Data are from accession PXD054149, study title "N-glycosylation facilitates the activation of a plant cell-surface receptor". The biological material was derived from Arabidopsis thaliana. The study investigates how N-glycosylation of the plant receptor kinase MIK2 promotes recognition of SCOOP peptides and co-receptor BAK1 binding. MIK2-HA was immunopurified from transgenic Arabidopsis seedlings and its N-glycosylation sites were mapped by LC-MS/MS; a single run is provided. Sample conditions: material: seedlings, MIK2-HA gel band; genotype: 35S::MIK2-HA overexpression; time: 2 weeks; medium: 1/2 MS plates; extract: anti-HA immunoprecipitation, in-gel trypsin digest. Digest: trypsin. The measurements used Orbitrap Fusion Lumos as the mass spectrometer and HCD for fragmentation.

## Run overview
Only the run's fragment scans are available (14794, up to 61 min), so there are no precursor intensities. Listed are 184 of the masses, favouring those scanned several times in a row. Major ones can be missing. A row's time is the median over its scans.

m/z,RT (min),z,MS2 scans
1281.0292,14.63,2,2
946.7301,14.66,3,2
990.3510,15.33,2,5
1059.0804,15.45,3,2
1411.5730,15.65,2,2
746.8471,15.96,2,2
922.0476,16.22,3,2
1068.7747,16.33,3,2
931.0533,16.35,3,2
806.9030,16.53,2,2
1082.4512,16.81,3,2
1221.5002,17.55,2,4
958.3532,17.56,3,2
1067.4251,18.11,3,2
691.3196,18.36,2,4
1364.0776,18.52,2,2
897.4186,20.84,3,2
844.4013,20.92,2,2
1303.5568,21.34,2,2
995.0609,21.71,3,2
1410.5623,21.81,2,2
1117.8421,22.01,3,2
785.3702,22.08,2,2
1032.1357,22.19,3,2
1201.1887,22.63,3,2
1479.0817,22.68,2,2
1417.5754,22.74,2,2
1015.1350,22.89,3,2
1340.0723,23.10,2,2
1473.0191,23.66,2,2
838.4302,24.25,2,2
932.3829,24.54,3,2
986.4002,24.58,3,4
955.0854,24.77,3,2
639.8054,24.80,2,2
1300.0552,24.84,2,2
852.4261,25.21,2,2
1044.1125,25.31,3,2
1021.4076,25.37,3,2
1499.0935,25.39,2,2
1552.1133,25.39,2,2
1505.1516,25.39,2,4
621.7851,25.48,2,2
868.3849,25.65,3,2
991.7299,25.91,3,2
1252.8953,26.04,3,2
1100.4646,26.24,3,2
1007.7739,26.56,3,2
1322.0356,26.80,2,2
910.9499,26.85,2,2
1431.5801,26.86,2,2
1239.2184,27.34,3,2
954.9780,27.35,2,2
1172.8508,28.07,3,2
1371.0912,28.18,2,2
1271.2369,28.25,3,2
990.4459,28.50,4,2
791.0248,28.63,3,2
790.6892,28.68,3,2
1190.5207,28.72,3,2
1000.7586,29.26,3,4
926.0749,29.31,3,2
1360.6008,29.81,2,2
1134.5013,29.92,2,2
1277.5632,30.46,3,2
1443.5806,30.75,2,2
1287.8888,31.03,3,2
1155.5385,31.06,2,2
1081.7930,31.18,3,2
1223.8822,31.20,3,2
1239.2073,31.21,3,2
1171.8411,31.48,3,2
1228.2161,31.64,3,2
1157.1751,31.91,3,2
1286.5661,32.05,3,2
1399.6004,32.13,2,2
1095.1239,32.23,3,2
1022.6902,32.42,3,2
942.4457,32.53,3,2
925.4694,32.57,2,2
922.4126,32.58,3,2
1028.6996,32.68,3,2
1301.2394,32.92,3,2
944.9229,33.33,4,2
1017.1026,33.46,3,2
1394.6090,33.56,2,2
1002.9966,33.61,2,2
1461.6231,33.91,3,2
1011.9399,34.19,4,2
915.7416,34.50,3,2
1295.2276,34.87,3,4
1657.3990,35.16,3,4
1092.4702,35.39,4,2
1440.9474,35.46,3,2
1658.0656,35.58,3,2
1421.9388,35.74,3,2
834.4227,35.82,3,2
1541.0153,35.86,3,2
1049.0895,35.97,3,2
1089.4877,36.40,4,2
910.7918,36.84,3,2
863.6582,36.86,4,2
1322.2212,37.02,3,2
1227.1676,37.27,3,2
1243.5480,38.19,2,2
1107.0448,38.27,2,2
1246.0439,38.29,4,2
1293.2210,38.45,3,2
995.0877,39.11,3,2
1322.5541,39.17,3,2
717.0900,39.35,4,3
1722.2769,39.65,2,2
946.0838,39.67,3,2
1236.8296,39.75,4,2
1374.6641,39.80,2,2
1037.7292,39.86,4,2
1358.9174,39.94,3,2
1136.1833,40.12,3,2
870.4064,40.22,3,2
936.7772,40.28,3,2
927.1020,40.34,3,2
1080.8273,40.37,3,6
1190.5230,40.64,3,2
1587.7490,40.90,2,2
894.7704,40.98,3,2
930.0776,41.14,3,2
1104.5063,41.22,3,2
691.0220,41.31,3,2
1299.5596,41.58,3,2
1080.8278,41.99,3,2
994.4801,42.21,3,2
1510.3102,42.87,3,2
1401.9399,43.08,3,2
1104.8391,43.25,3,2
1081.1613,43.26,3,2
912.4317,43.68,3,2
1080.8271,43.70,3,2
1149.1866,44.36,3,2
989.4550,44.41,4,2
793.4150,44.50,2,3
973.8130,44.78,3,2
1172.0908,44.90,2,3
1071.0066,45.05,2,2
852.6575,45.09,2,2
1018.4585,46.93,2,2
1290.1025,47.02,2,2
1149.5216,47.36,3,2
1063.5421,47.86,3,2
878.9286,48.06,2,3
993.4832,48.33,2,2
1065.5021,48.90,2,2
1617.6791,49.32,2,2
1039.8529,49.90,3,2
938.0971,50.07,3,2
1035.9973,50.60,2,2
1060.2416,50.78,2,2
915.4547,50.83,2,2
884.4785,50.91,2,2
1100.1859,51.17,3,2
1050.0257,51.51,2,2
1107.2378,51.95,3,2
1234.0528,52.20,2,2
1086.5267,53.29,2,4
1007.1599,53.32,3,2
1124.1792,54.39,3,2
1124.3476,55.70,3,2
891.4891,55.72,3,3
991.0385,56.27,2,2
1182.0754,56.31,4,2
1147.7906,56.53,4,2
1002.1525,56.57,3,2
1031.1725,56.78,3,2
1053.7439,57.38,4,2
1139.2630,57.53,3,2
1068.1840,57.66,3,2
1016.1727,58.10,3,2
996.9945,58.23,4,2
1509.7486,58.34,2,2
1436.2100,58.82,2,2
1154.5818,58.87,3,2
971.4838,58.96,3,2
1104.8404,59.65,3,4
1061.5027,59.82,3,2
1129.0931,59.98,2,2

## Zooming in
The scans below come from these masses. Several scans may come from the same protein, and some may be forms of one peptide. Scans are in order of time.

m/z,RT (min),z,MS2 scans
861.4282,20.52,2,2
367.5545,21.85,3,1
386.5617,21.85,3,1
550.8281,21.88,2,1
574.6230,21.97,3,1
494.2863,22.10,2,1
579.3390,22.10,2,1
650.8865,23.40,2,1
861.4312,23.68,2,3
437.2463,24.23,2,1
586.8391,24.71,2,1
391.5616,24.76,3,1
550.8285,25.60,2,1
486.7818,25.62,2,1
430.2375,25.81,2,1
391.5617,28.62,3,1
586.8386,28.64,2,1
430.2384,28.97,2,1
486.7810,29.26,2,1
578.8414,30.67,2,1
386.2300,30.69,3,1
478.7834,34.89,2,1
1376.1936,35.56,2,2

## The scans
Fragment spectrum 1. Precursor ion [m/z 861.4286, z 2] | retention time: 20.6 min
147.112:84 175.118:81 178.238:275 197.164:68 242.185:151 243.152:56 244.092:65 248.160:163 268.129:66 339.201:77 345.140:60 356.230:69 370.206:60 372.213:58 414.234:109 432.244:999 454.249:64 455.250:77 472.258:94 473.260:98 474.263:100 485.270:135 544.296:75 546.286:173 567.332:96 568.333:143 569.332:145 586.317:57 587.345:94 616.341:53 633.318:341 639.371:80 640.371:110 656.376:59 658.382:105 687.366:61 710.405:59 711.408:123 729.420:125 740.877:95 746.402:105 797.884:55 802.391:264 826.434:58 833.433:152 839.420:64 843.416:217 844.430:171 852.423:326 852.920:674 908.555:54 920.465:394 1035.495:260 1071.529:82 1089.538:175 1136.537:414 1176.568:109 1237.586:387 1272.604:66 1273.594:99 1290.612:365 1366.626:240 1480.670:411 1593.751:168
Peaks accounted for: 147.11 -> y1 +K; 248.16 -> y2 +T; 432.24 -> y4 +PS; 546.29 -> y5 +N; 633.32 -> y6 +S; 746.40 -> y7 +I; 833.43 -> y8 +S; 920.47 -> y9 +S; 1035.50 -> y10 +D; 1136.54 -> y11 +T; 1237.59 -> y12 +T; 1366.63 -> y13 +E; 1480.67 -> y14 +N; 1593.75 -> y15 +L; 242.19 -> b2 +KL; 356.23 -> b3 +N; 485.27 -> b4 +E; 586.32 -> b5 +T; 687.37 -> b6 +T; 802.39 -> b7 +D; 1089.54 -> b10 +SSI; 1176.57 -> b11 +S; 1290.61 -> b12 +N; 414.23 -> y4-H2O; 339.20 -> b3-NH3; 1071.53 -> b10-H2O; 1272.60 -> b12-H2O; 1273.59 -> b12-NH3; 852.42 -> precursor-H2O²⁺; 852.92 -> precursor-NH3²⁺; 244.09 -> int NE; 345.14 -> int NET
Peptide: KLNETTDSSISNPSTK - 99%
Protein: MDIS1-interacting receptor like kinase 2 (MIK2, Q8VZG8)

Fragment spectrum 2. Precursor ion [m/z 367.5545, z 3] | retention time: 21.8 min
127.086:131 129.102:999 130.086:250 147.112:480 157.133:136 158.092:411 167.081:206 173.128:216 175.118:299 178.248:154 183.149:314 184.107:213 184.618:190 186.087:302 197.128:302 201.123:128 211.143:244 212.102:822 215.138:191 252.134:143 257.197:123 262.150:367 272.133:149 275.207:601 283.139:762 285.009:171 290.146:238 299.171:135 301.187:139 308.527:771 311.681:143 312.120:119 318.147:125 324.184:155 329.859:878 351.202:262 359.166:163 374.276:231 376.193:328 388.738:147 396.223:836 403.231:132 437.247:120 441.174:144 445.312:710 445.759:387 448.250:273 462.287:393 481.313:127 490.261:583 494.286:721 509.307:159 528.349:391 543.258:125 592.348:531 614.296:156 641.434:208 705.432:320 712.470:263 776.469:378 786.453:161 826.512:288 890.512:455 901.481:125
Peaks accounted for: 147.11 -> y1 +K; 275.21 -> y2 +K; 374.28 -> y3 +V; 445.31 -> y4 +A; 592.35 -> y5 +M[Oxidation]; 705.43 -> y6 +I; 776.47 -> y7 +A; 388.74 -> y7²⁺; 890.51 -> y8 +N; 445.76 -> y8²⁺; 494.29 -> y9²⁺ +P; 329.86 -> y9³⁺; 211.14 -> b2 +LP; 396.22 -> b4 +NA; 509.31 -> b5 +I; 129.10 -> y1-H2O; 130.09 -> y1-NH3; 257.20 -> y2-H2O; 528.35 -> y5-CH4SO; 641.43 -> y6-CH4SO; 712.47 -> y7-CH4SO; 826.51 -> y8-CH4SO; 437.25 -> y8-NH3²⁺; 462.29 -> y9-CH4SO²⁺; 183.15 -> a2; 481.31 -> a5; 283.14 -> int PNA; 299.17 -> int NAI; 318.15 -> int M[Oxidation]AV; 543.26 -> int PNAIM[Oxidation]; 614.30 -> int PNAIM[Oxidation]A
Peptide: LPNAIM[Oxidation]AVKK - 99%
Protein: MDIS1-interacting receptor like kinase 2 (MIK2, Q8VZG8)

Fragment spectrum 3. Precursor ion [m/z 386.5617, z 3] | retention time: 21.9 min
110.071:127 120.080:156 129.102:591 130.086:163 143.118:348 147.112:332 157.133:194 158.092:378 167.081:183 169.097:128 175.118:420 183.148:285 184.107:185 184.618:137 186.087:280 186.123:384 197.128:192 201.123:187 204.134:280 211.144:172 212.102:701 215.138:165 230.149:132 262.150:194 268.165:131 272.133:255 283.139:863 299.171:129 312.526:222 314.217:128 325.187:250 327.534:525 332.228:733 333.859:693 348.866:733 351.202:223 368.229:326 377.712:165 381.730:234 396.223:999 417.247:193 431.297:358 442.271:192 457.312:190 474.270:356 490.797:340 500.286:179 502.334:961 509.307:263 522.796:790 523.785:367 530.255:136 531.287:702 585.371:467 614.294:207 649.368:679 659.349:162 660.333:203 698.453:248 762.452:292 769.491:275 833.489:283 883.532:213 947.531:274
Against scan 2, this peptide measures about 57.02 Da heavier. Recurring here: scan 2's b2, b4, b5 and y1. Shifted by that mass: scan 2's y2 to 332.23, y3 to 431.30, y4 to 502.33, y5 to 649.37, y6 to 762.45.
Peaks accounted for: 147.11 -> y1 +K; 332.23 -> y2 +K[Carbamidomethyl]; 431.30 -> y3 +V; 502.33 -> y4 +A; 649.37 -> y5 +M[Oxidation]; 762.45 -> y6 +I; 381.73 -> y6²⁺; 833.49 -> y7 +A; 417.25 -> y7²⁺; 947.53 -> y8 +N; 474.27 -> y8²⁺; 522.80 -> y9²⁺ +P; 348.87 -> y9³⁺; 211.14 -> b2 +LP; 325.19 -> b3 +N; 396.22 -> b4 +A; 509.31 -> b5 +I; 129.10 -> y1-H2O; 130.09 -> y1-NH3; 314.22 -> y2-H2O; 585.37 -> y5-CH4SO; 698.45 -> y6-CH4SO; 769.49 -> y7-CH4SO; 883.53 -> y8-CH4SO; 442.27 -> y8-CH4SO²⁺; 490.80 -> y9-CH4SO²⁺; 183.15 -> a2; 368.23 -> a4; 283.14 -> int PNA; 299.17 -> int NAI; 614.29 -> int PNAIM[Oxidation]A
Peptide: LPNAIM[Oxidation]AVK[Carbamidomethyl]K - 75%; else none of these - 25%
Protein: MDIS1-interacting receptor like kinase 2 (MIK2, Q8VZG8), if the peptide is right

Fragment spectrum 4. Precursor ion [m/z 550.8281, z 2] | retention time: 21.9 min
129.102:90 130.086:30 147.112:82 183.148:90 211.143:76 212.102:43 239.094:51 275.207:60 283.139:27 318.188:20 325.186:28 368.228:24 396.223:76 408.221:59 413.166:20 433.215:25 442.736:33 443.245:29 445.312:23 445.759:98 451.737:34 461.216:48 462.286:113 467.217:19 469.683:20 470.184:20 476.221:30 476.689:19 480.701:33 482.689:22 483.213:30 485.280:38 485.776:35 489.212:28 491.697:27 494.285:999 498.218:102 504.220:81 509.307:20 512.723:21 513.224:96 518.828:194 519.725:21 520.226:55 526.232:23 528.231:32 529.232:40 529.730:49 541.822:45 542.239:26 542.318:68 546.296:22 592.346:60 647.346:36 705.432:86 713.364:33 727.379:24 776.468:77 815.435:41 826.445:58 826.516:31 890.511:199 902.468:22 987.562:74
Same neutral mass as scan 2, at another charge and at about the same time. Shared peaks include that scan's y2, y4, y5, y6, y7, y8, y8²⁺ and y9²⁺.
Peaks accounted for: 147.11 -> y1 +K; 275.21 -> y2 +K; 445.31 -> y4 +AV; 592.35 -> y5 +M[Oxidation]; 705.43 -> y6 +I; 776.47 -> y7 +A; 890.51 -> y8 +N; 445.76 -> y8²⁺; 987.56 -> y9 +P; 494.29 -> y9²⁺; 211.14 -> b2 +LP; 325.19 -> b3 +N; 396.22 -> b4 +A; 509.31 -> b5 +I; 727.38 -> b7 +M[Oxidation]A; 826.45 -> b8 +V; 129.10 -> y1-H2O; 130.09 -> y1-NH3; 826.52 -> y8-CH4SO; 462.29 -> y9-CH4SO²⁺; 485.78 -> y9-NH3²⁺; 183.15 -> a2; 368.23 -> a4; 518.83 -> precursor-CH4SO²⁺; 541.82 -> precursor-H2O²⁺; 542.32 -> precursor-NH3²⁺; 212.10 -> int PN; 283.14 -> int PNA
Peptide: LPNAIM[Oxidation]AVKK - 99%
Protein: MDIS1-interacting receptor like kinase 2 (MIK2, Q8VZG8)

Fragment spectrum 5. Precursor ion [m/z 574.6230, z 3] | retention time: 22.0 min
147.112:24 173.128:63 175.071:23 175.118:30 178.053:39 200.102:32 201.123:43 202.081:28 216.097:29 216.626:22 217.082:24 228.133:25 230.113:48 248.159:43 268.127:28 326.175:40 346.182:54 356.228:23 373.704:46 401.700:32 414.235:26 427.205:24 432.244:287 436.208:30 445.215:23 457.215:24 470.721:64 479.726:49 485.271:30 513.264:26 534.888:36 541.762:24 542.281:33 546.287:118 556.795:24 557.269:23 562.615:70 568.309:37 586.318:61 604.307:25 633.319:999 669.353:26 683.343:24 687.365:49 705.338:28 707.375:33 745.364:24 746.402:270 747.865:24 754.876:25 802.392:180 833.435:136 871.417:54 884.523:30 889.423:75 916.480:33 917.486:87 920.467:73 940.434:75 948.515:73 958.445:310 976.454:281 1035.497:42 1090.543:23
Same neutral mass as scan 1, in a different charge state. Shared peaks include that scan's y2, y4, y5, y6, y7, y8, y9 and y10.
Peaks accounted for: 147.11 -> y1 +K; 248.16 -> y2 +T; 432.24 -> y4 +PS; 216.63 -> y4²⁺; 546.29 -> y5 +N; 633.32 -> y6 +S; 746.40 -> y7 +I; 373.70 -> y7²⁺; 833.44 -> y8 +S; 920.47 -> y9 +S; 1035.50 -> y10 +D; 356.23 -> b3 +KLN; 485.27 -> b4 +E; 586.32 -> b5 +T; 687.37 -> b6 +T; 802.39 -> b7 +D; 401.70 -> b7²⁺; 889.42 -> b8 +S; 445.22 -> b8²⁺; 976.45 -> b9 +S; 414.24 -> y4-H2O; 568.31 -> b5-H2O; 669.35 -> b6-H2O; 871.42 -> b8-H2O; 436.21 -> b8-H2O²⁺; 958.45 -> b9-H2O; 479.73 -> b9-H2O²⁺; 173.13 -> int SI-CO; 175.07 -> int SS; 201.12 -> int SI; 202.08 -> int SN; 217.08 -> int TD; 228.13 -> int LN
Peptide: KLNETTDSSISNPSTK - 99%
Protein: MDIS1-interacting receptor like kinase 2 (MIK2, Q8VZG8)

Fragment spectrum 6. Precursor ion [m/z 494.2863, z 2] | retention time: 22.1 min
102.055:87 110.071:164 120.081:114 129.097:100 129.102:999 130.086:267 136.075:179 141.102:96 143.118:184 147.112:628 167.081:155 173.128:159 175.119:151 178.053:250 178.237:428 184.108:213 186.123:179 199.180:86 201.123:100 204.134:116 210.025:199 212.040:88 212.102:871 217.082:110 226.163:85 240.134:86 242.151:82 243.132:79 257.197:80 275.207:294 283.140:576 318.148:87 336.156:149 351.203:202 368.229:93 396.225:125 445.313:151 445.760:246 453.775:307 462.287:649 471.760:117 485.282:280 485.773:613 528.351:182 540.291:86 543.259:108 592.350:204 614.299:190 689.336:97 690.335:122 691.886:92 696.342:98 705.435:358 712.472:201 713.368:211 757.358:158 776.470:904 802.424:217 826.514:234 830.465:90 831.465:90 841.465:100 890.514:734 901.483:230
Relative to scan 4, this peptide measures about 113.08 Da lighter. Recurring here: scan 4's y1, y2, y4, y5, y6, y7, y8 and y8²⁺. Shifted by that mass: scan 4's b3 to 212.10 (b2 here), b4 to 283.14 (b3 here), b5 to 396.23 (b4 here), b7 to 614.30 (b6 here), b8 to 713.37 (b7 here).
Peaks accounted for: 147.11 -> y1 +K; 275.21 -> y2 +K; 445.31 -> y4 +AV; 592.35 -> y5 +M[Oxidation]; 705.44 -> y6 +I; 776.47 -> y7 +A; 890.51 -> y8 +N; 445.76 -> y8²⁺; 212.10 -> b2 +PN; 283.14 -> b3 +A; 396.23 -> b4 +I; 543.26 -> b5 +M[Oxidation]; 614.30 -> b6 +A; 713.37 -> b7 +V; 841.47 -> b8 +K; 129.10 -> y1-H2O; 130.09 -> y1-NH3; 257.20 -> y2-H2O; 528.35 -> y5-CH4SO; 712.47 -> y7-CH4SO; 826.51 -> y8-CH4SO; 696.34 -> b7-NH3; 184.11 -> a2; 368.23 -> a4; 462.29 -> precursor-CH4SO²⁺; 485.28 -> precursor-H2O²⁺; 485.77 -> precursor-NH3²⁺; 318.15 -> int M[Oxidation]AV
Peptide: PNAIM[Oxidation]AVKK - 99%
Protein: MDIS1-interacting receptor like kinase 2 (MIK2, Q8VZG8)

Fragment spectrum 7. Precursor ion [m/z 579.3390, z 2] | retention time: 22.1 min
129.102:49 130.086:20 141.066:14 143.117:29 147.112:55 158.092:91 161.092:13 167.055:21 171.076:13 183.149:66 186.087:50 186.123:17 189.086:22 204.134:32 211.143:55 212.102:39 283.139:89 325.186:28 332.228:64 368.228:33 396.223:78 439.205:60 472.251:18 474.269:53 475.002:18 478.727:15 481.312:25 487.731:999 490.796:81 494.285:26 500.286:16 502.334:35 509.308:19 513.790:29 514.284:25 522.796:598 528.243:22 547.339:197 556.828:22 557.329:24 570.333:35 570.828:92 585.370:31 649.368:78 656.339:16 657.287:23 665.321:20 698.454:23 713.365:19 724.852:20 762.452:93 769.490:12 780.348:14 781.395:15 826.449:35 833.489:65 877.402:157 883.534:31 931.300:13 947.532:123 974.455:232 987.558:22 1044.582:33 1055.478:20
Compared with scan 2, the neutral mass is about 57.02 Da heavier. Recurring here: scan 2's b2, b4, b5 and y1. Shifted by that mass: that scan's y2 to 332.23, y4 to 502.33, y5 to 649.37, y6 to 762.45, y7 to 833.49.
Peaks accounted for: 147.11 -> y1 +K; 332.23 -> y2 +K[Carbamidomethyl]; 502.33 -> y4 +AV; 649.37 -> y5 +M[Oxidation]; 762.45 -> y6 +I; 833.49 -> y7 +A; 947.53 -> y8 +N; 474.27 -> y8²⁺; 1044.58 -> y9 +P; 522.80 -> y9²⁺; 211.14 -> b2 +LP; 325.19 -> b3 +N; 396.22 -> b4 +A; 509.31 -> b5 +I; 656.34 -> b6 +M[Oxidation]; 826.45 -> b8 +AV; 129.10 -> y1-H2O; 130.09 -> y1-NH3; 585.37 -> y5-CH4SO; 698.45 -> y6-CH4SO; 769.49 -> y7-CH4SO; 883.53 -> y8-CH4SO; 490.80 -> y9-CH4SO²⁺; 514.28 -> y9-NH3²⁺; 183.15 -> a2; 368.23 -> a4; 481.31 -> a5; 547.34 -> precursor-CH4SO²⁺; 570.33 -> precursor-H2O²⁺; 570.83 -> precursor-NH3²⁺; 283.14 -> int PNA
Peptide: LPNAIM[Oxidation]AVK[Carbamidomethyl]K - 75%; else none of these - 25%
Protein: MDIS1-interacting receptor like kinase 2 (MIK2, Q8VZG8), if the peptide is right

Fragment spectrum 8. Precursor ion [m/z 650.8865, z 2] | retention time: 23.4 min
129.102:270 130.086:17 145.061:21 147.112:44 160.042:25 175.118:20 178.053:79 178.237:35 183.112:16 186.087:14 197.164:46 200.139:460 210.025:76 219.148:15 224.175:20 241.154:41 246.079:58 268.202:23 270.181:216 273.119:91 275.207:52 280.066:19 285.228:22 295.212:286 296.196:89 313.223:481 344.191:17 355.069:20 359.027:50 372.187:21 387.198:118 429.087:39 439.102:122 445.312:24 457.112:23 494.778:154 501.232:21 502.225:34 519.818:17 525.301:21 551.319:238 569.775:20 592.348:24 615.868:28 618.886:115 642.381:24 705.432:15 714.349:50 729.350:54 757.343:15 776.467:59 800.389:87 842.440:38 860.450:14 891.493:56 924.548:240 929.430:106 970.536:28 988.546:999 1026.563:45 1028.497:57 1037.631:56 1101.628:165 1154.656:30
Compared with scan 2, the neutral mass is about 200.12 Da heavier. The peaks in common include that scan's y1, y2, y4, y5, y6 and y7.
Peaks accounted for: 147.11 -> y1 +K; 275.21 -> y2 +K; 445.31 -> y4 +AV; 592.35 -> y5 +M[Oxidation]; 705.43 -> y6 +I; 776.47 -> y7 +A; 891.49 -> y8 +N[Deamidated]; 988.55 -> y9 +P; 494.78 -> y9²⁺; 1101.63 -> y10 +L; 551.32 -> y10²⁺; 200.14 -> b2 +AK; 313.22 -> b3 +L; 525.30 -> b5 +PN[Deamidated]; 1026.56 -> b10; 1154.66 -> b11 +K; 129.10 -> y1-H2O; 130.09 -> y1-NH3; 924.55 -> y9-CH4SO; 1037.63 -> y10-CH4SO; 183.11 -> b2-NH3; 295.21 -> b3-H2O; 296.20 -> b3-NH3; 285.23 -> a3; 618.89 -> precursor-CH4SO²⁺
Peptide: AKLPN[Deamidated]AIM[Oxidation]AVKK - 99%
Protein: MDIS1-interacting receptor like kinase 2 (MIK2, Q8VZG8)

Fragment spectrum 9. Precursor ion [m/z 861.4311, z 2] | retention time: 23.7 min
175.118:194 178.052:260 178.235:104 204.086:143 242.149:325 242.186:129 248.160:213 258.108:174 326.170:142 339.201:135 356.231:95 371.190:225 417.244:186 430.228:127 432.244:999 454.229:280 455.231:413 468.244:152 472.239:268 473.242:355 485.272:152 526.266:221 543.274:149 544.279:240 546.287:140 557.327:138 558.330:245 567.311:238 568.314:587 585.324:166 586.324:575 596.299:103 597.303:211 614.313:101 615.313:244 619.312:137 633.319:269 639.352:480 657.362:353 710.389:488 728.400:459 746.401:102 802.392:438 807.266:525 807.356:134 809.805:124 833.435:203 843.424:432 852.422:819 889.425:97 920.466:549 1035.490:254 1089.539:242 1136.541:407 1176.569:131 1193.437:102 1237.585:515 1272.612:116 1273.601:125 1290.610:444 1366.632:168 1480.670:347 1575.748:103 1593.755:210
Same neutral mass as scan 5, at another charge, but 2 min later. Recurring here: that scan's y2, y4, y5, y6, y7, y8, y9 and y10.
Peaks accounted for: 248.16 -> y2 +TK; 432.24 -> y4 +PS; 546.29 -> y5 +N; 633.32 -> y6 +S; 746.40 -> y7 +I; 833.44 -> y8 +S; 920.47 -> y9 +S; 1035.49 -> y10 +D; 1136.54 -> y11 +T; 1237.59 -> y12 +T; 1366.63 -> y13 +E; 1480.67 -> y14 +N; 1593.76 -> y15 +L; 242.19 -> b2 +KL; 356.23 -> b3 +N; 485.27 -> b4 +E; 586.32 -> b5 +T; 802.39 -> b7 +TD; 889.43 -> b8 +S; 1089.54 -> b10 +SI; 1176.57 -> b11 +S; 1290.61 -> b12 +N; 1575.75 -> b15 +PST; 615.31 -> y6-H2O; 728.40 -> y7-H2O; 339.20 -> b3-NH3; 468.24 -> b4-NH3; 568.31 -> b5-H2O; 1272.61 -> b12-H2O; 852.42 -> precursor-H2O²⁺
Peptide: KLNETTDSSISNPSTK - 99%
Protein: MDIS1-interacting receptor like kinase 2 (MIK2, Q8VZG8)

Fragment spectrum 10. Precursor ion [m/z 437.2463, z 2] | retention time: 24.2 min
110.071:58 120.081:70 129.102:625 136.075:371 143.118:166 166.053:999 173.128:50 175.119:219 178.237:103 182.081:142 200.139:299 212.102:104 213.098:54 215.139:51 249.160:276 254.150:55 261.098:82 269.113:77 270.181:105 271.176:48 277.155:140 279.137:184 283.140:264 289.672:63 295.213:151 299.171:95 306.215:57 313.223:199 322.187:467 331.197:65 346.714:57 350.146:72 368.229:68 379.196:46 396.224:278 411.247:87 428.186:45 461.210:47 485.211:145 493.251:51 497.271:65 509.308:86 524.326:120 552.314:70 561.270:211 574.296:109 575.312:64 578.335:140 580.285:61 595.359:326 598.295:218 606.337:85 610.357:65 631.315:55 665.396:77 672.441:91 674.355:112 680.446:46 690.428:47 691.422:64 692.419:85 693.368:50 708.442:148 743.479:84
Compared with scan 8, this peptide measures about 427.28 Da lighter. Shared peaks include that scan's b2 and b3. Moved by the same mass: scan 8's y9 to 561.27 (y5 here), y10 to 674.36 (y6 here).
Peaks accounted for: 166.05 -> y1 +M[Oxidation]; 279.14 -> y2 +I; 561.27 -> y5 +PNA; 674.36 -> y6 +L; 200.14 -> b2 +AK; 313.22 -> b3 +L; 595.36 -> b6 +PNA; 708.44 -> b7 +I; 215.14 -> y2-CH4SO; 497.27 -> y5-CH4SO; 610.36 -> y6-CH4SO; 295.21 -> b3-H2O; 254.15 -> b5-NH3²⁺; 578.34 -> b6-NH3; 289.67 -> b6-NH3²⁺; 690.43 -> b7-H2O; 680.45 -> a7; 283.14 -> int PNA; 299.17 -> int NAI; 396.22 -> int LPNA
Peptide: AKLPNAIM[Oxidation] - 99%
Protein: MDIS1-interacting receptor like kinase 2 (MIK2, Q8VZG8)

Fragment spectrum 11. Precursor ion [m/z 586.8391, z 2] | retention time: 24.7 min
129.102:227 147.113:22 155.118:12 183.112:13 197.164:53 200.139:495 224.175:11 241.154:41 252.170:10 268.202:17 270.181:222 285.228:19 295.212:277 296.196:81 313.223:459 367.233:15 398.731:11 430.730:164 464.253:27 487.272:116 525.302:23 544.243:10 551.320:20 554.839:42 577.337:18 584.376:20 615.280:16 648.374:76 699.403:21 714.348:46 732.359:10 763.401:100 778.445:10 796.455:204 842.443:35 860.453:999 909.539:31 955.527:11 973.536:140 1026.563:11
Compared with scan 8, this peptide measures about 128.09 Da lighter. The peaks in common include scan 8's b2, b3, b5, b10 and y1. Moved by the same mass: that scan's y5 to 464.25 (y4 here), y6 to 577.34 (y5 here), y7 to 648.37 (y6 here), y8 to 763.40 (y7 here), y9 to 860.45 (y8 here).
Peaks accounted for: 147.11 -> y1 +K; 464.25 -> y4 +M[Oxidation]AV; 577.34 -> y5 +I; 648.37 -> y6 +A; 763.40 -> y7 +N[Deamidated]; 860.45 -> y8 +P; 430.73 -> y8²⁺; 973.54 -> y9 +L; 487.27 -> y9²⁺; 551.32 -> y10²⁺ +K; 200.14 -> b2 +AK; 313.22 -> b3 +L; 525.30 -> b5 +PN[Deamidated]; 1026.56 -> b10; 129.10 -> y1-H2O; 584.38 -> y6-CH4SO; 699.40 -> y7-CH4SO; 796.46 -> y8-CH4SO; 398.73 -> y8-CH4SO²⁺; 909.54 -> y9-CH4SO; 183.11 -> b2-NH3; 295.21 -> b3-H2O; 296.20 -> b3-NH3; 285.23 -> a3; 554.84 -> precursor-CH4SO²⁺; 544.24 -> int PN[Deamidated]AIM[Oxidation]; 615.28 -> int PN[Deamidated]AIM[Oxidation]A
Peptide: AKLPN[Deamidated]AIM[Oxidation]AVK - 99%
Protein: MDIS1-interacting receptor like kinase 2 (MIK2, Q8VZG8)

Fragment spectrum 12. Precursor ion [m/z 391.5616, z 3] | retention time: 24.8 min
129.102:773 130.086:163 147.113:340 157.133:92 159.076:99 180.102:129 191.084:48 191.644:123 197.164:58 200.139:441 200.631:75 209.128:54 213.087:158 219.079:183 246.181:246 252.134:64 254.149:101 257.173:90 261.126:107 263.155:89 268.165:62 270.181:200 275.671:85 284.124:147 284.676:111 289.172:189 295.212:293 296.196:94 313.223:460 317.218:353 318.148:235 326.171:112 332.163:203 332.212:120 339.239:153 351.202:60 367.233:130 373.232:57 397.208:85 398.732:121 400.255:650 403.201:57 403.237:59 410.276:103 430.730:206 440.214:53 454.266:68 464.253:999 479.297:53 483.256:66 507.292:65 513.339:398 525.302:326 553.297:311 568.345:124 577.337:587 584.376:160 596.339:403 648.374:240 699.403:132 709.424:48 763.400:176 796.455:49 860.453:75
The same neutral mass as scan 11, in a different charge state and at about the same time. Shared peaks include scan 11's b5, y1, y4, y5, y6, y7, y8 and y8²⁺.
Peaks accounted for: 147.11 -> y1 +K; 246.18 -> y2 +V; 317.22 -> y3 +A; 464.25 -> y4 +M[Oxidation]; 577.34 -> y5 +I; 289.17 -> y5²⁺; 648.37 -> y6 +A; 763.40 -> y7 +N[Deamidated]; 860.45 -> y8 +P; 430.73 -> y8²⁺; 200.14 -> b2 +AK; 313.22 -> b3 +L; 410.28 -> b4 +P; 525.30 -> b5 +N[Deamidated]; 263.16 -> b5²⁺; 596.34 -> b6 +A; 709.42 -> b7 +I; 129.10 -> y1-H2O; 130.09 -> y1-NH3; 400.26 -> y4-CH4SO; 513.34 -> y5-CH4SO; 257.17 -> y5-CH4SO²⁺; 584.38 -> y6-CH4SO; 699.40 -> y7-CH4SO; 796.46 -> y8-CH4SO; 398.73 -> y8-CH4SO²⁺; 295.21 -> b3-H2O; 296.20 -> b3-NH3; 507.29 -> b5-H2O; 254.15 -> b5-H2O²⁺; 568.35 -> a6; 191.08 -> int M[Oxidation]A-CO; 213.09 -> int PN[Deamidated]; 219.08 -> int M[Oxidation]A; 261.13 -> int IM[Oxidation]; 284.12 -> int PN[Deamidated]A; 318.15 -> int M[Oxidation]AV; 326.17 -> int LPN[Deamidated]; 332.16 -> int AIM[Oxidation]; 339.24 -> int KLP; 397.21 -> int LPN[Deamidated]A; 403.20 -> int AIM[Oxidation]A; 454.27 -> int KLPN[Deamidated]
Peptide: AKLPN[Deamidated]AIM[Oxidation]AVK - 99%
Protein: MDIS1-interacting receptor like kinase 2 (MIK2, Q8VZG8)

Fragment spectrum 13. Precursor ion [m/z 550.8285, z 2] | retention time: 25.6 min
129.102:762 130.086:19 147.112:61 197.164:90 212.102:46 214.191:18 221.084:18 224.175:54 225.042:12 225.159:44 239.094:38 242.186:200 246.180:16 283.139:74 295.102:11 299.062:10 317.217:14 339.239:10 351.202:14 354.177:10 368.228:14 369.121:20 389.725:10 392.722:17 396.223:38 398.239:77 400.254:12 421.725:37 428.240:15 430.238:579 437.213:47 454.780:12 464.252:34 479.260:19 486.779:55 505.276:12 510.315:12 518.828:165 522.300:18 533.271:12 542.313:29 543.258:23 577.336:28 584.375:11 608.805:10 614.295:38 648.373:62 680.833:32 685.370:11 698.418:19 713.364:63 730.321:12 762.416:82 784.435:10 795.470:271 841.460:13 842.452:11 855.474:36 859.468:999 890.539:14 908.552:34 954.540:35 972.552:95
Against scan 12, the neutral mass is about 72.02 Da lighter. The peaks in common include that scan's y1, y2, y3, y4, y5 and y6.
Peaks accounted for: 147.11 -> y1 +K; 246.18 -> y2 +V; 317.22 -> y3 +A; 464.25 -> y4 +M[Oxidation]; 577.34 -> y5 +I; 648.37 -> y6 +A; 762.42 -> y7 +N; 859.47 -> y8 +P; 430.24 -> y8²⁺; 972.55 -> y9 +L; 486.78 -> y9²⁺; 242.19 -> b2 +KL; 339.24 -> b3 +P; 784.44 -> b7; 392.72 -> b7²⁺; 855.47 -> b8 +A; 428.24 -> b8²⁺; 954.54 -> b9 +V; 129.10 -> y1-H2O; 130.09 -> y1-NH3; 400.25 -> y4-CH4SO; 584.38 -> y6-CH4SO; 698.42 -> y7-CH4SO; 795.47 -> y8-CH4SO; 398.24 -> y8-CH4SO²⁺; 421.73 -> y8-NH3²⁺; 908.55 -> y9-CH4SO; 454.78 -> y9-CH4SO²⁺; 224.18 -> b2-H2O; 225.16 -> b2-NH3; 890.54 -> b9-CH4SO; 214.19 -> a2; 518.83 -> precursor-CH4SO²⁺; 542.31 -> precursor-NH3²⁺; 212.10 -> int PN; 283.14 -> int PNA; 396.22 -> int LPNA; 543.26 -> int PNAIM[Oxidation]; 614.30 -> int PNAIM[Oxidation]A
Peptide: KLPNAIM[Oxidation]AVK - 99%
Protein: MDIS1-interacting receptor like kinase 2 (MIK2, Q8VZG8)

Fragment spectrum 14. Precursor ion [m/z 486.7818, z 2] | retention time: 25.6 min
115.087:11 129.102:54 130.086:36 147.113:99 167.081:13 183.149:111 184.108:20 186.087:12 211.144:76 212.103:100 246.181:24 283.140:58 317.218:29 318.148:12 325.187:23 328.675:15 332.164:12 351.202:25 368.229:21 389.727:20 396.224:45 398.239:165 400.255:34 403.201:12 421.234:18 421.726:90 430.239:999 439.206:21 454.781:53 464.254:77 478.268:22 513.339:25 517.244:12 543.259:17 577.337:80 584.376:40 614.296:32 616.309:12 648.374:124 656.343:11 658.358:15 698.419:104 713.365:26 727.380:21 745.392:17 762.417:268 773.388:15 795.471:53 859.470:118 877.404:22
Against scan 4, the neutral mass is about 128.09 Da lighter. The peaks in common include that scan's b2, b3, b4, b7 and y1. Shifted by that mass: that scan's y4 to 317.22 (y3 here), y5 to 464.25 (y4 here), y6 to 577.34 (y5 here), y7 to 648.37 (y6 here), y8 to 762.42 (y7 here).
Peaks accounted for: 147.11 -> y1 +K; 246.18 -> y2 +V; 317.22 -> y3 +A; 464.25 -> y4 +M[Oxidation]; 577.34 -> y5 +I; 648.37 -> y6 +A; 762.42 -> y7 +N; 859.47 -> y8 +P; 430.24 -> y8²⁺; 211.14 -> b2 +LP; 325.19 -> b3 +N; 396.22 -> b4 +A; 656.34 -> b6 +IM[Oxidation]; 727.38 -> b7 +A; 129.10 -> y1-H2O; 130.09 -> y1-NH3; 400.26 -> y4-CH4SO; 513.34 -> y5-CH4SO; 584.38 -> y6-CH4SO; 698.42 -> y7-CH4SO; 745.39 -> y7-NH3; 795.47 -> y8-CH4SO; 398.24 -> y8-CH4SO²⁺; 421.73 -> y8-NH3²⁺; 183.15 -> a2; 368.23 -> a4; 454.78 -> precursor-CH4SO²⁺; 478.27 -> precursor-NH3²⁺; 184.11 -> int PN-CO; 186.09 -> int NA; 212.10 -> int PN; 283.14 -> int PNA; 318.15 -> int M[Oxidation]AV; 332.16 -> int AIM[Oxidation]; 403.20 -> int AIM[Oxidation]A; 543.26 -> int PNAIM[Oxidation]; 614.30 -> int PNAIM[Oxidation]A
Peptide: LPNAIM[Oxidation]AVK - 99%
Protein: MDIS1-interacting receptor like kinase 2 (MIK2, Q8VZG8)

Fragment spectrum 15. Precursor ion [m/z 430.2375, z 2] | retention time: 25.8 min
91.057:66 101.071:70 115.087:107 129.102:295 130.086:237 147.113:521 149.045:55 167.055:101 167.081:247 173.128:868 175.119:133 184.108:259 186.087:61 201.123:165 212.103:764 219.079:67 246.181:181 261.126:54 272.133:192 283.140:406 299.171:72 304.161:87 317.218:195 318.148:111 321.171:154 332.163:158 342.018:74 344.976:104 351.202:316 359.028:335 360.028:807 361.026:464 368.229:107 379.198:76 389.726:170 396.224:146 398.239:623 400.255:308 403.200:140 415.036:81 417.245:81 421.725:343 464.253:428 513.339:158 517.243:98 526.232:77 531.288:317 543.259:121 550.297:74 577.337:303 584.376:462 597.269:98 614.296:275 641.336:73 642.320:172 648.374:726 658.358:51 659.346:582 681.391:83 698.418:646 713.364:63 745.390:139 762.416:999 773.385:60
Against scan 14, this peptide measures about 113.09 Da lighter. Shared peaks include that scan's y1, y2, y3, y4, y5, y6 and y7. Shifted by that mass: scan 14's b3 to 212.10 (b2 here), b4 to 283.14 (b3 here), b6 to 543.26 (b5 here), b7 to 614.30 (b6 here).
Peaks accounted for: 147.11 -> y1 +K; 246.18 -> y2 +V; 317.22 -> y3 +A; 464.25 -> y4 +M[Oxidation]; 577.34 -> y5 +I; 648.37 -> y6 +A; 762.42 -> y7 +N; 212.10 -> b2 +PN; 283.14 -> b3 +A; 396.22 -> b4 +I; 543.26 -> b5 +M[Oxidation]; 614.30 -> b6 +A; 713.36 -> b7 +V; 129.10 -> y1-H2O; 130.09 -> y1-NH3; 400.26 -> y4-CH4SO; 513.34 -> y5-CH4SO; 584.38 -> y6-CH4SO; 698.42 -> y7-CH4SO; 745.39 -> y7-NH3; 379.20 -> b4-NH3; 526.23 -> b5-NH3; 550.30 -> b6-CH4SO; 597.27 -> b6-NH3; 184.11 -> a2; 368.23 -> a4; 398.24 -> precursor-CH4SO²⁺; 421.73 -> precursor-NH3²⁺; 186.09 -> int NA; 219.08 -> int M[Oxidation]A; 261.13 -> int IM[Oxidation]; 299.17 -> int NAI; 318.15 -> int M[Oxidation]AV; 332.16 -> int AIM[Oxidation]; 403.20 -> int AIM[Oxidation]A
Peptide: PNAIM[Oxidation]AVK - 99%
Protein: MDIS1-interacting receptor like kinase 2 (MIK2, Q8VZG8)

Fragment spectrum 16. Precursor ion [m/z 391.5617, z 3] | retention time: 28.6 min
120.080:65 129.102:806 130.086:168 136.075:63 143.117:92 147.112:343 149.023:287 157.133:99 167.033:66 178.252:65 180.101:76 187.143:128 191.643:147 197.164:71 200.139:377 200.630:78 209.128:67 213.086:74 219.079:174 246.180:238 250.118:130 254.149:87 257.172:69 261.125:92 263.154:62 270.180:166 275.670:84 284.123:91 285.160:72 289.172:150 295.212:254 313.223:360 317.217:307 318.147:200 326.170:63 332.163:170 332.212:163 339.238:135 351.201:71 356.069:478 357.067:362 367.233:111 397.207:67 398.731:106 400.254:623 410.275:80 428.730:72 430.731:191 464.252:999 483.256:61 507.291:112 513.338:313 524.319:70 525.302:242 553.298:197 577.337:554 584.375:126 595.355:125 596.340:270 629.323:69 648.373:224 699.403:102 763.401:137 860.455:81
The same precursor as scan 12, but 4 min later. The peaks in common include that scan's y3, y4, y5, y5²⁺, y6, y7, y8 and y8²⁺.
Peaks accounted for: 147.11 -> y1 +K; 246.18 -> y2 +V; 317.22 -> y3 +A; 464.25 -> y4 +M[Oxidation]; 577.34 -> y5 +I; 289.17 -> y5²⁺; 648.37 -> y6 +A; 763.40 -> y7 +N[Deamidated]; 860.46 -> y8 +P; 430.73 -> y8²⁺; 200.14 -> b2 +AK; 313.22 -> b3 +L; 410.28 -> b4 +P; 525.30 -> b5 +N[Deamidated]; 263.15 -> b5²⁺; 596.34 -> b6 +A; 428.73 -> b8²⁺ +IM[Oxidation]; 129.10 -> y1-H2O; 130.09 -> y1-NH3; 400.25 -> y4-CH4SO; 513.34 -> y5-CH4SO; 257.17 -> y5-CH4SO²⁺; 584.38 -> y6-CH4SO; 699.40 -> y7-CH4SO; 398.73 -> y8-CH4SO²⁺; 295.21 -> b3-H2O; 507.29 -> b5-H2O; 254.15 -> b5-H2O²⁺; 213.09 -> int PN[Deamidated]; 219.08 -> int M[Oxidation]A; 261.13 -> int IM[Oxidation]; 284.12 -> int PN[Deamidated]A; 318.15 -> int M[Oxidation]AV; 326.17 -> int LPN[Deamidated]; 332.16 -> int AIM[Oxidation]; 339.24 -> int KLP; 397.21 -> int LPN[Deamidated]A
Peptide: AKLPN[Deamidated]AIM[Oxidation]AVK - 99%
Protein: MDIS1-interacting receptor like kinase 2 (MIK2, Q8VZG8)

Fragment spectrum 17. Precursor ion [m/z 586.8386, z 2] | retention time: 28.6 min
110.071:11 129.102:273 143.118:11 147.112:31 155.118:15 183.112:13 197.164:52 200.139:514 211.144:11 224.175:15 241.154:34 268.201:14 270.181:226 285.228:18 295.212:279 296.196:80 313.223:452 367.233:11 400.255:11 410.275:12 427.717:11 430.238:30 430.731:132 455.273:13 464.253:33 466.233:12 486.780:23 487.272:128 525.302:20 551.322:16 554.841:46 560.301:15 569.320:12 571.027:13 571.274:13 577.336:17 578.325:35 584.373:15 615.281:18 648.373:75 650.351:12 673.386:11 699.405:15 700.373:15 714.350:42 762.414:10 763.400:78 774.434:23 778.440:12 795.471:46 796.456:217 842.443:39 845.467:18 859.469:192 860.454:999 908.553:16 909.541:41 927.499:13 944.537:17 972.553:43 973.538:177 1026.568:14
The same neutral mass as scan 12, in a different charge state, but 4 min later. The peaks in common include that scan's b5, y1, y4, y5, y6, y7, y8 and y8²⁺.
Peaks accounted for: 147.11 -> y1 +K; 464.25 -> y4 +M[Oxidation]AV; 577.34 -> y5 +I; 648.37 -> y6 +A; 763.40 -> y7 +N[Deamidated]; 860.45 -> y8 +P; 430.73 -> y8²⁺; 973.54 -> y9 +L; 487.27 -> y9²⁺; 551.32 -> y10²⁺ +K; 200.14 -> b2 +AK; 313.22 -> b3 +L; 410.28 -> b4 +P; 525.30 -> b5 +N[Deamidated]; 927.50 -> b9; 1026.57 -> b10 +V; 129.10 -> y1-H2O; 400.26 -> y4-CH4SO; 584.37 -> y6-CH4SO; 699.41 -> y7-CH4SO; 796.46 -> y8-CH4SO; 909.54 -> y9-CH4SO; 455.27 -> y9-CH4SO²⁺; 183.11 -> b2-NH3; 295.21 -> b3-H2O; 296.20 -> b3-NH3; 285.23 -> a3; 554.84 -> precursor-CH4SO²⁺; 578.33 -> precursor-NH3²⁺; 211.14 -> int LP; 615.28 -> int PN[Deamidated]AIM[Oxidation]A
Peptide: AKLPN[Deamidated]AIM[Oxidation]AVK - 99%
Protein: MDIS1-interacting receptor like kinase 2 (MIK2, Q8VZG8)

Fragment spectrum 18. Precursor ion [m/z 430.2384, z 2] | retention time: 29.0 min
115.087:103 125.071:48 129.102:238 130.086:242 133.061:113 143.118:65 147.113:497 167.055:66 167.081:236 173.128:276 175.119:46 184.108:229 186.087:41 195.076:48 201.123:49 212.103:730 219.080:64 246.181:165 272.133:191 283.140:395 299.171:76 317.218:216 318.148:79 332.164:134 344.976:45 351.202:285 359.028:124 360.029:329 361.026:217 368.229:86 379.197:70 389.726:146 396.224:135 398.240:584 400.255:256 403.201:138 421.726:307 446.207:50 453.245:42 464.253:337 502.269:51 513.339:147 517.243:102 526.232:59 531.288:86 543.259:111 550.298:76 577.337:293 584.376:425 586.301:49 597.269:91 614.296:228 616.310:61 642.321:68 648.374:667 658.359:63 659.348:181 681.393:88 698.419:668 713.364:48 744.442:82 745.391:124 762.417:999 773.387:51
Same precursor as scan 15, but 3 min later. Recurring here: that scan's b7, y1, y2, y3, y4, y5, y6 and y7.
Peaks accounted for: 147.11 -> y1 +K; 246.18 -> y2 +V; 317.22 -> y3 +A; 464.25 -> y4 +M[Oxidation]; 577.34 -> y5 +I; 648.37 -> y6 +A; 762.42 -> y7 +N; 212.10 -> b2 +PN; 283.14 -> b3 +A; 396.22 -> b4 +I; 543.26 -> b5 +M[Oxidation]; 614.30 -> b6 +A; 713.36 -> b7 +V; 129.10 -> y1-H2O; 130.09 -> y1-NH3; 400.26 -> y4-CH4SO; 513.34 -> y5-CH4SO; 584.38 -> y6-CH4SO; 698.42 -> y7-CH4SO; 745.39 -> y7-NH3; 195.08 -> b2-NH3; 379.20 -> b4-NH3; 526.23 -> b5-NH3; 550.30 -> b6-CH4SO; 597.27 -> b6-NH3; 184.11 -> a2; 368.23 -> a4; 586.30 -> a6; 398.24 -> precursor-CH4SO²⁺; 421.73 -> precursor-NH3²⁺; 186.09 -> int NA; 219.08 -> int M[Oxidation]A; 299.17 -> int NAI; 318.15 -> int M[Oxidation]AV; 332.16 -> int AIM[Oxidation]; 403.20 -> int AIM[Oxidation]A; 446.21 -> int NAIM[Oxidation]
Peptide: PNAIM[Oxidation]AVK - 99%
Protein: MDIS1-interacting receptor like kinase 2 (MIK2, Q8VZG8)

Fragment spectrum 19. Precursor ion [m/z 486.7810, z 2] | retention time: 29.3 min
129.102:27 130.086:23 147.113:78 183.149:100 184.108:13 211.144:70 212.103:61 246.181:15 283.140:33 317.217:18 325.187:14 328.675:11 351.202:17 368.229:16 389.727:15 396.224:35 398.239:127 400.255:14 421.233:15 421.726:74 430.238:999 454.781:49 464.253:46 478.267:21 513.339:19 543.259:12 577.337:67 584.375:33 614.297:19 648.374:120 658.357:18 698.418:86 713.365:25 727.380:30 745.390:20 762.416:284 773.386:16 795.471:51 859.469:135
The same precursor as scan 14, but 4 min later. Shared peaks include that scan's y2, y3, y4, y5, y6, y7, y8 and y8²⁺.
Peaks accounted for: 147.11 -> y1 +K; 246.18 -> y2 +V; 317.22 -> y3 +A; 464.25 -> y4 +M[Oxidation]; 577.34 -> y5 +I; 648.37 -> y6 +A; 762.42 -> y7 +N; 859.47 -> y8 +P; 430.24 -> y8²⁺; 211.14 -> b2 +LP; 325.19 -> b3 +N; 396.22 -> b4 +A; 727.38 -> b7 +IM[Oxidation]A; 129.10 -> y1-H2O; 130.09 -> y1-NH3; 400.26 -> y4-CH4SO; 513.34 -> y5-CH4SO; 584.38 -> y6-CH4SO; 698.42 -> y7-CH4SO; 745.39 -> y7-NH3; 795.47 -> y8-CH4SO; 398.24 -> y8-CH4SO²⁺; 421.73 -> y8-NH3²⁺; 183.15 -> a2; 368.23 -> a4; 454.78 -> precursor-CH4SO²⁺; 478.27 -> precursor-NH3²⁺; 184.11 -> int PN-CO; 212.10 -> int PN; 283.14 -> int PNA; 543.26 -> int PNAIM[Oxidation]; 614.30 -> int PNAIM[Oxidation]A
Peptide: LPNAIM[Oxidation]AVK - 99%
Protein: MDIS1-interacting receptor like kinase 2 (MIK2, Q8VZG8)

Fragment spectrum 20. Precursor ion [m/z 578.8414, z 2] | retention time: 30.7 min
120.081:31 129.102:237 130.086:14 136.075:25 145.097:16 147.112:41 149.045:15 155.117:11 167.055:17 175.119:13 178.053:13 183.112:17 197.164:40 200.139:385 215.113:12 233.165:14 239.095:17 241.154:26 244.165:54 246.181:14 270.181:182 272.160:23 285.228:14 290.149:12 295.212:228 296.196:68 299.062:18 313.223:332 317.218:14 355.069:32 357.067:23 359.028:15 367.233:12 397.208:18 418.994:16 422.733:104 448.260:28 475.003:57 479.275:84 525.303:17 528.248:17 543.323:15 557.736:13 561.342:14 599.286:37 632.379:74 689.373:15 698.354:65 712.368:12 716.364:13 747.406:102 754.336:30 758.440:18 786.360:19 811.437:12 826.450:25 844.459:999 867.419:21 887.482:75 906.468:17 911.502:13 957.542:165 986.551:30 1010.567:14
Compared with scan 17, the neutral mass is about 15.99 Da lighter. The peaks in common include that scan's b2, b3, b5 and y1. Moved by the same mass: scan 17's b9 to 911.50, b10 to 1010.57, y4 to 448.26, y5 to 561.34, y6 to 632.38.
Peaks accounted for: 147.11 -> y1 +K; 246.18 -> y2 +V; 317.22 -> y3 +A; 448.26 -> y4 +M; 561.34 -> y5 +I; 632.38 -> y6 +A; 747.41 -> y7 +N[Deamidated]; 844.46 -> y8 +P; 422.73 -> y8²⁺; 957.54 -> y9 +L; 479.28 -> y9²⁺; 543.32 -> y10²⁺ +K; 200.14 -> b2 +AK; 313.22 -> b3 +L; 525.30 -> b5 +PN[Deamidated]; 911.50 -> b9; 1010.57 -> b10 +V; 129.10 -> y1-H2O; 130.09 -> y1-NH3; 183.11 -> b2-NH3; 295.21 -> b3-H2O; 296.20 -> b3-NH3; 285.23 -> a3; 397.21 -> int LPN[Deamidated]A; 528.25 -> int PN[Deamidated]AIM; 599.29 -> int PN[Deamidated]AIMA
Peptide: AKLPN[Deamidated]AIMAVK - 99%
Protein: MDIS1-interacting receptor like kinase 2 (MIK2, Q8VZG8)

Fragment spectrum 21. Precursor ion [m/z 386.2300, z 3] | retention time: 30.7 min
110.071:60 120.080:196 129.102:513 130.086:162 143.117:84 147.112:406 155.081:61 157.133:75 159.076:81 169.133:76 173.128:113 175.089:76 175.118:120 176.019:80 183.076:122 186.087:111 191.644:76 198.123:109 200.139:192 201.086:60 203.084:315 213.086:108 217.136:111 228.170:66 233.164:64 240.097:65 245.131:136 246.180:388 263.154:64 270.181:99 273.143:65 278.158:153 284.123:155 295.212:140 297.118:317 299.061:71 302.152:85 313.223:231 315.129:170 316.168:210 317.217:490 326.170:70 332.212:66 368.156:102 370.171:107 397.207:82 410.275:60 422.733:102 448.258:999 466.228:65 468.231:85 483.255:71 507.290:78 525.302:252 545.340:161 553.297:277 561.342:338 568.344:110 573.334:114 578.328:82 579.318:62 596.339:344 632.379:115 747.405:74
Same neutral mass as scan 20, in a different charge state and at about the same time. Shared peaks include scan 20's y1, y2, y3, y4, y5, y6, y7 and y8²⁺.
Peaks accounted for: 147.11 -> y1 +K; 246.18 -> y2 +V; 317.22 -> y3 +A; 448.26 -> y4 +M; 561.34 -> y5 +I; 632.38 -> y6 +A; 747.41 -> y7 +N[Deamidated]; 422.73 -> y8²⁺ +P; 200.14 -> b2 +AK; 313.22 -> b3 +L; 410.28 -> b4 +P; 525.30 -> b5 +N[Deamidated]; 263.15 -> b5²⁺; 596.34 -> b6 +A; 129.10 -> y1-H2O; 130.09 -> y1-NH3; 228.17 -> y2-H2O; 295.21 -> b3-H2O; 507.29 -> b5-H2O; 578.33 -> b6-H2O; 579.32 -> b6-NH3; 568.34 -> a6; 175.09 -> int MA-CO; 203.08 -> int MA; 213.09 -> int PN[Deamidated]; 217.14 -> int IM-CO; 245.13 -> int IM; 284.12 -> int PN[Deamidated]A; 302.15 -> int MAV; 316.17 -> int AIM; 326.17 -> int LPN[Deamidated]; 397.21 -> int LPN[Deamidated]A
Peptide: AKLPN[Deamidated]AIMAVK - 99%
Protein: MDIS1-interacting receptor like kinase 2 (MIK2, Q8VZG8)

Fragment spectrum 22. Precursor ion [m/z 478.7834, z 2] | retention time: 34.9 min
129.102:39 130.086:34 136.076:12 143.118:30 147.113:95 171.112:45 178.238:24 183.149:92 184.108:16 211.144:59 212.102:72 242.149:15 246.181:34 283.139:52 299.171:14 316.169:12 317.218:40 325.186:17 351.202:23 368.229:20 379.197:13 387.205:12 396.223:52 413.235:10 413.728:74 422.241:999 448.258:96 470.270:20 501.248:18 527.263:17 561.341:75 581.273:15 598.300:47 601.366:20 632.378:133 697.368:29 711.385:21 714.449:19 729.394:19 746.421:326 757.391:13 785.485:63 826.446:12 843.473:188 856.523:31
Compared with scan 19, this peptide measures about 16.00 Da lighter. Recurring here: scan 19's b2, b3, b4, y1, y2 and y3. Moved by the same mass: that scan's b7 to 711.39, y4 to 448.26, y5 to 561.34, y6 to 632.38, y7 to 746.42.
Peaks accounted for: 147.11 -> y1 +K; 246.18 -> y2 +V; 317.22 -> y3 +A; 448.26 -> y4 +M; 561.34 -> y5 +I; 632.38 -> y6 +A; 746.42 -> y7 +N; 843.47 -> y8 +P; 422.24 -> y8²⁺; 211.14 -> b2 +LP; 325.19 -> b3 +N; 396.22 -> b4 +A; 711.39 -> b7 +IMA; 129.10 -> y1-H2O; 130.09 -> y1-NH3; 729.39 -> y7-NH3; 826.45 -> y8-NH3; 413.73 -> y8-NH3²⁺; 379.20 -> b4-NH3; 183.15 -> a2; 368.23 -> a4; 470.27 -> precursor-NH3²⁺; 184.11 -> int PN-CO; 212.10 -> int PN; 283.14 -> int PNA; 299.17 -> int NAI; 316.17 -> int AIM; 387.21 -> int AIMA; 527.26 -> int PNAIM; 598.30 -> int PNAIMA
Peptide: LPNAIMAVK - 99%
Protein: MDIS1-interacting receptor like kinase 2 (MIK2, Q8VZG8)
Likely co-fragmented peptide: VAALQNLVK, charge 2, m/z 478.30; its peaks: 171.11 -> b2; 242.15 -> b3; 601.37 -> y5; 714.45 -> y6; 785.49 -> y7; 856.52 -> y8

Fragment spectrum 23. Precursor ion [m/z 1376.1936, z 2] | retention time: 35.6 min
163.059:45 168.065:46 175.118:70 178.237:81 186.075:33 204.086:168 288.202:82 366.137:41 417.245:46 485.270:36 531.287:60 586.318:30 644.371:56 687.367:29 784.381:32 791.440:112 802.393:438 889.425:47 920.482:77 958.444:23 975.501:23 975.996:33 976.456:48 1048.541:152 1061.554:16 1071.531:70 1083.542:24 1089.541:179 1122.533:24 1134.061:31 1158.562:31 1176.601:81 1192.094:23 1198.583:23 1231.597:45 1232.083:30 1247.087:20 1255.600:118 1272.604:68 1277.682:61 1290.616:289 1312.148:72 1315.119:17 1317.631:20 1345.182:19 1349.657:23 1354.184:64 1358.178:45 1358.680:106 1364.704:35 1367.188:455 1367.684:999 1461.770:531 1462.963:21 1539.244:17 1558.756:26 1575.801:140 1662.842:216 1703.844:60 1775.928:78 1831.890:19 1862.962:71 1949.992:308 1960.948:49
Against scan 9, this peptide measures about 1029.52 Da heavier. Shared peaks include scan 9's b4, b5, b7, b8, b10 and b12. Shifted by that mass: scan 9's y2 to 1277.68 (y10 here), y4 to 1461.77 (y12 here), y5 to 1575.80 (y13 here), y6 to 1662.84 (y14 here), y7 to 1775.93 (y15 here).
Peaks accounted for: 175.12 -> y1 +R; 288.20 -> y2 +I; 417.25 -> y3 +E; 531.29 -> y4 +N; 644.37 -> y5 +L; 791.44 -> y6 +F; 920.48 -> y7 +E; 1048.54 -> y8 +Q; 1277.68 -> y10 +TK; 1364.70 -> y11 +S; 1461.77 -> y12 +P; 1575.80 -> y13 +N; 1662.84 -> y14 +S; 1775.93 -> y15 +I; 1862.96 -> y16 +S; 1949.99 -> y17 +S; 975.50 -> y17²⁺; 1083.54 -> y19²⁺ +TD; 1134.06 -> y20²⁺ +T; 1198.58 -> y21²⁺ +E; 1255.60 -> y22²⁺ +N; 1312.15 -> y23²⁺ +L; 485.27 -> b4; 586.32 -> b5 +T; 687.37 -> b6 +T; 802.39 -> b7 +D; 889.43 -> b8 +S; 976.46 -> b9 +S; 1089.54 -> b10 +I; 1290.62 -> b12 +SN; 1703.84 -> b16; 1831.89 -> b17 +Q; 1960.95 -> b18 +E; 1247.09 -> y22-NH3²⁺; 784.38 -> b7-H2O; 958.44 -> b9-H2O; 1071.53 -> b10-H2O; 1158.56 -> b11-H2O; 1272.60 -> b12-H2O; 1367.19 -> precursor-H2O²⁺; 1367.68 -> precursor-NH3²⁺; 976.00 -> y17²⁺ M+1
Peptide: KLNETTDSSISNPSTKQEFLNEIR - 99%
Protein: MDIS1-interacting receptor like kinase 2 (MIK2, Q8VZG8)

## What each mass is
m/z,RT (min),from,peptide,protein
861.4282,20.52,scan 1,KLNETTDSSISNPSTK,MIK2
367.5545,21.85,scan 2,LPNAIM[Oxidation]AVKK,MIK2
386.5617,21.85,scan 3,LPNAIM[Oxidation]AVK[Carbamidomethyl]K (uncertain),"MIK2, if the peptide is right"
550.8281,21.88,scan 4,LPNAIM[Oxidation]AVKK,MIK2
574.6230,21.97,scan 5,KLNETTDSSISNPSTK,MIK2
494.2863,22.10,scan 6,PNAIM[Oxidation]AVKK,MIK2
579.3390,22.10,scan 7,LPNAIM[Oxidation]AVK[Carbamidomethyl]K (uncertain),"MIK2, if the peptide is right"
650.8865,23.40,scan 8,AKLPN[Deamidated]AIM[Oxidation]AVKK,MIK2
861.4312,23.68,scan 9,KLNETTDSSISNPSTK,MIK2
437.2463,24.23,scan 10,AKLPNAIM[Oxidation],MIK2
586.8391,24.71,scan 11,AKLPN[Deamidated]AIM[Oxidation]AVK,MIK2
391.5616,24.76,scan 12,AKLPN[Deamidated]AIM[Oxidation]AVK,MIK2
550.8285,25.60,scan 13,KLPNAIM[Oxidation]AVK,MIK2
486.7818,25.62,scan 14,LPNAIM[Oxidation]AVK,MIK2
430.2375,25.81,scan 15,PNAIM[Oxidation]AVK,MIK2
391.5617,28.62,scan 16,AKLPN[Deamidated]AIM[Oxidation]AVK,MIK2
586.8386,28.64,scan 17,AKLPN[Deamidated]AIM[Oxidation]AVK,MIK2
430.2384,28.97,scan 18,PNAIM[Oxidation]AVK,MIK2
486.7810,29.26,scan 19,LPNAIM[Oxidation]AVK,MIK2
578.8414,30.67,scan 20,AKLPN[Deamidated]AIMAVK,MIK2
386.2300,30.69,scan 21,AKLPN[Deamidated]AIMAVK,MIK2
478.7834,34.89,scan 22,LPNAIMAVK,MIK2
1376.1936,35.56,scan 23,KLNETTDSSISNPSTKQEFLNEIR,MIK2

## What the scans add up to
- Scans 1, 2, 4, 5, 6, 8, 9, 10, 11, 12, 13, 14, 15, 16, 17, 18, 19, 20, 21, 22 and 23: 10 peptides of MDIS1-interacting receptor like kinase 2 (MIK2, Q8VZG8). These scans cover residues 792-826 of its 1045 residues. Scans 3 and 7 may belong here too.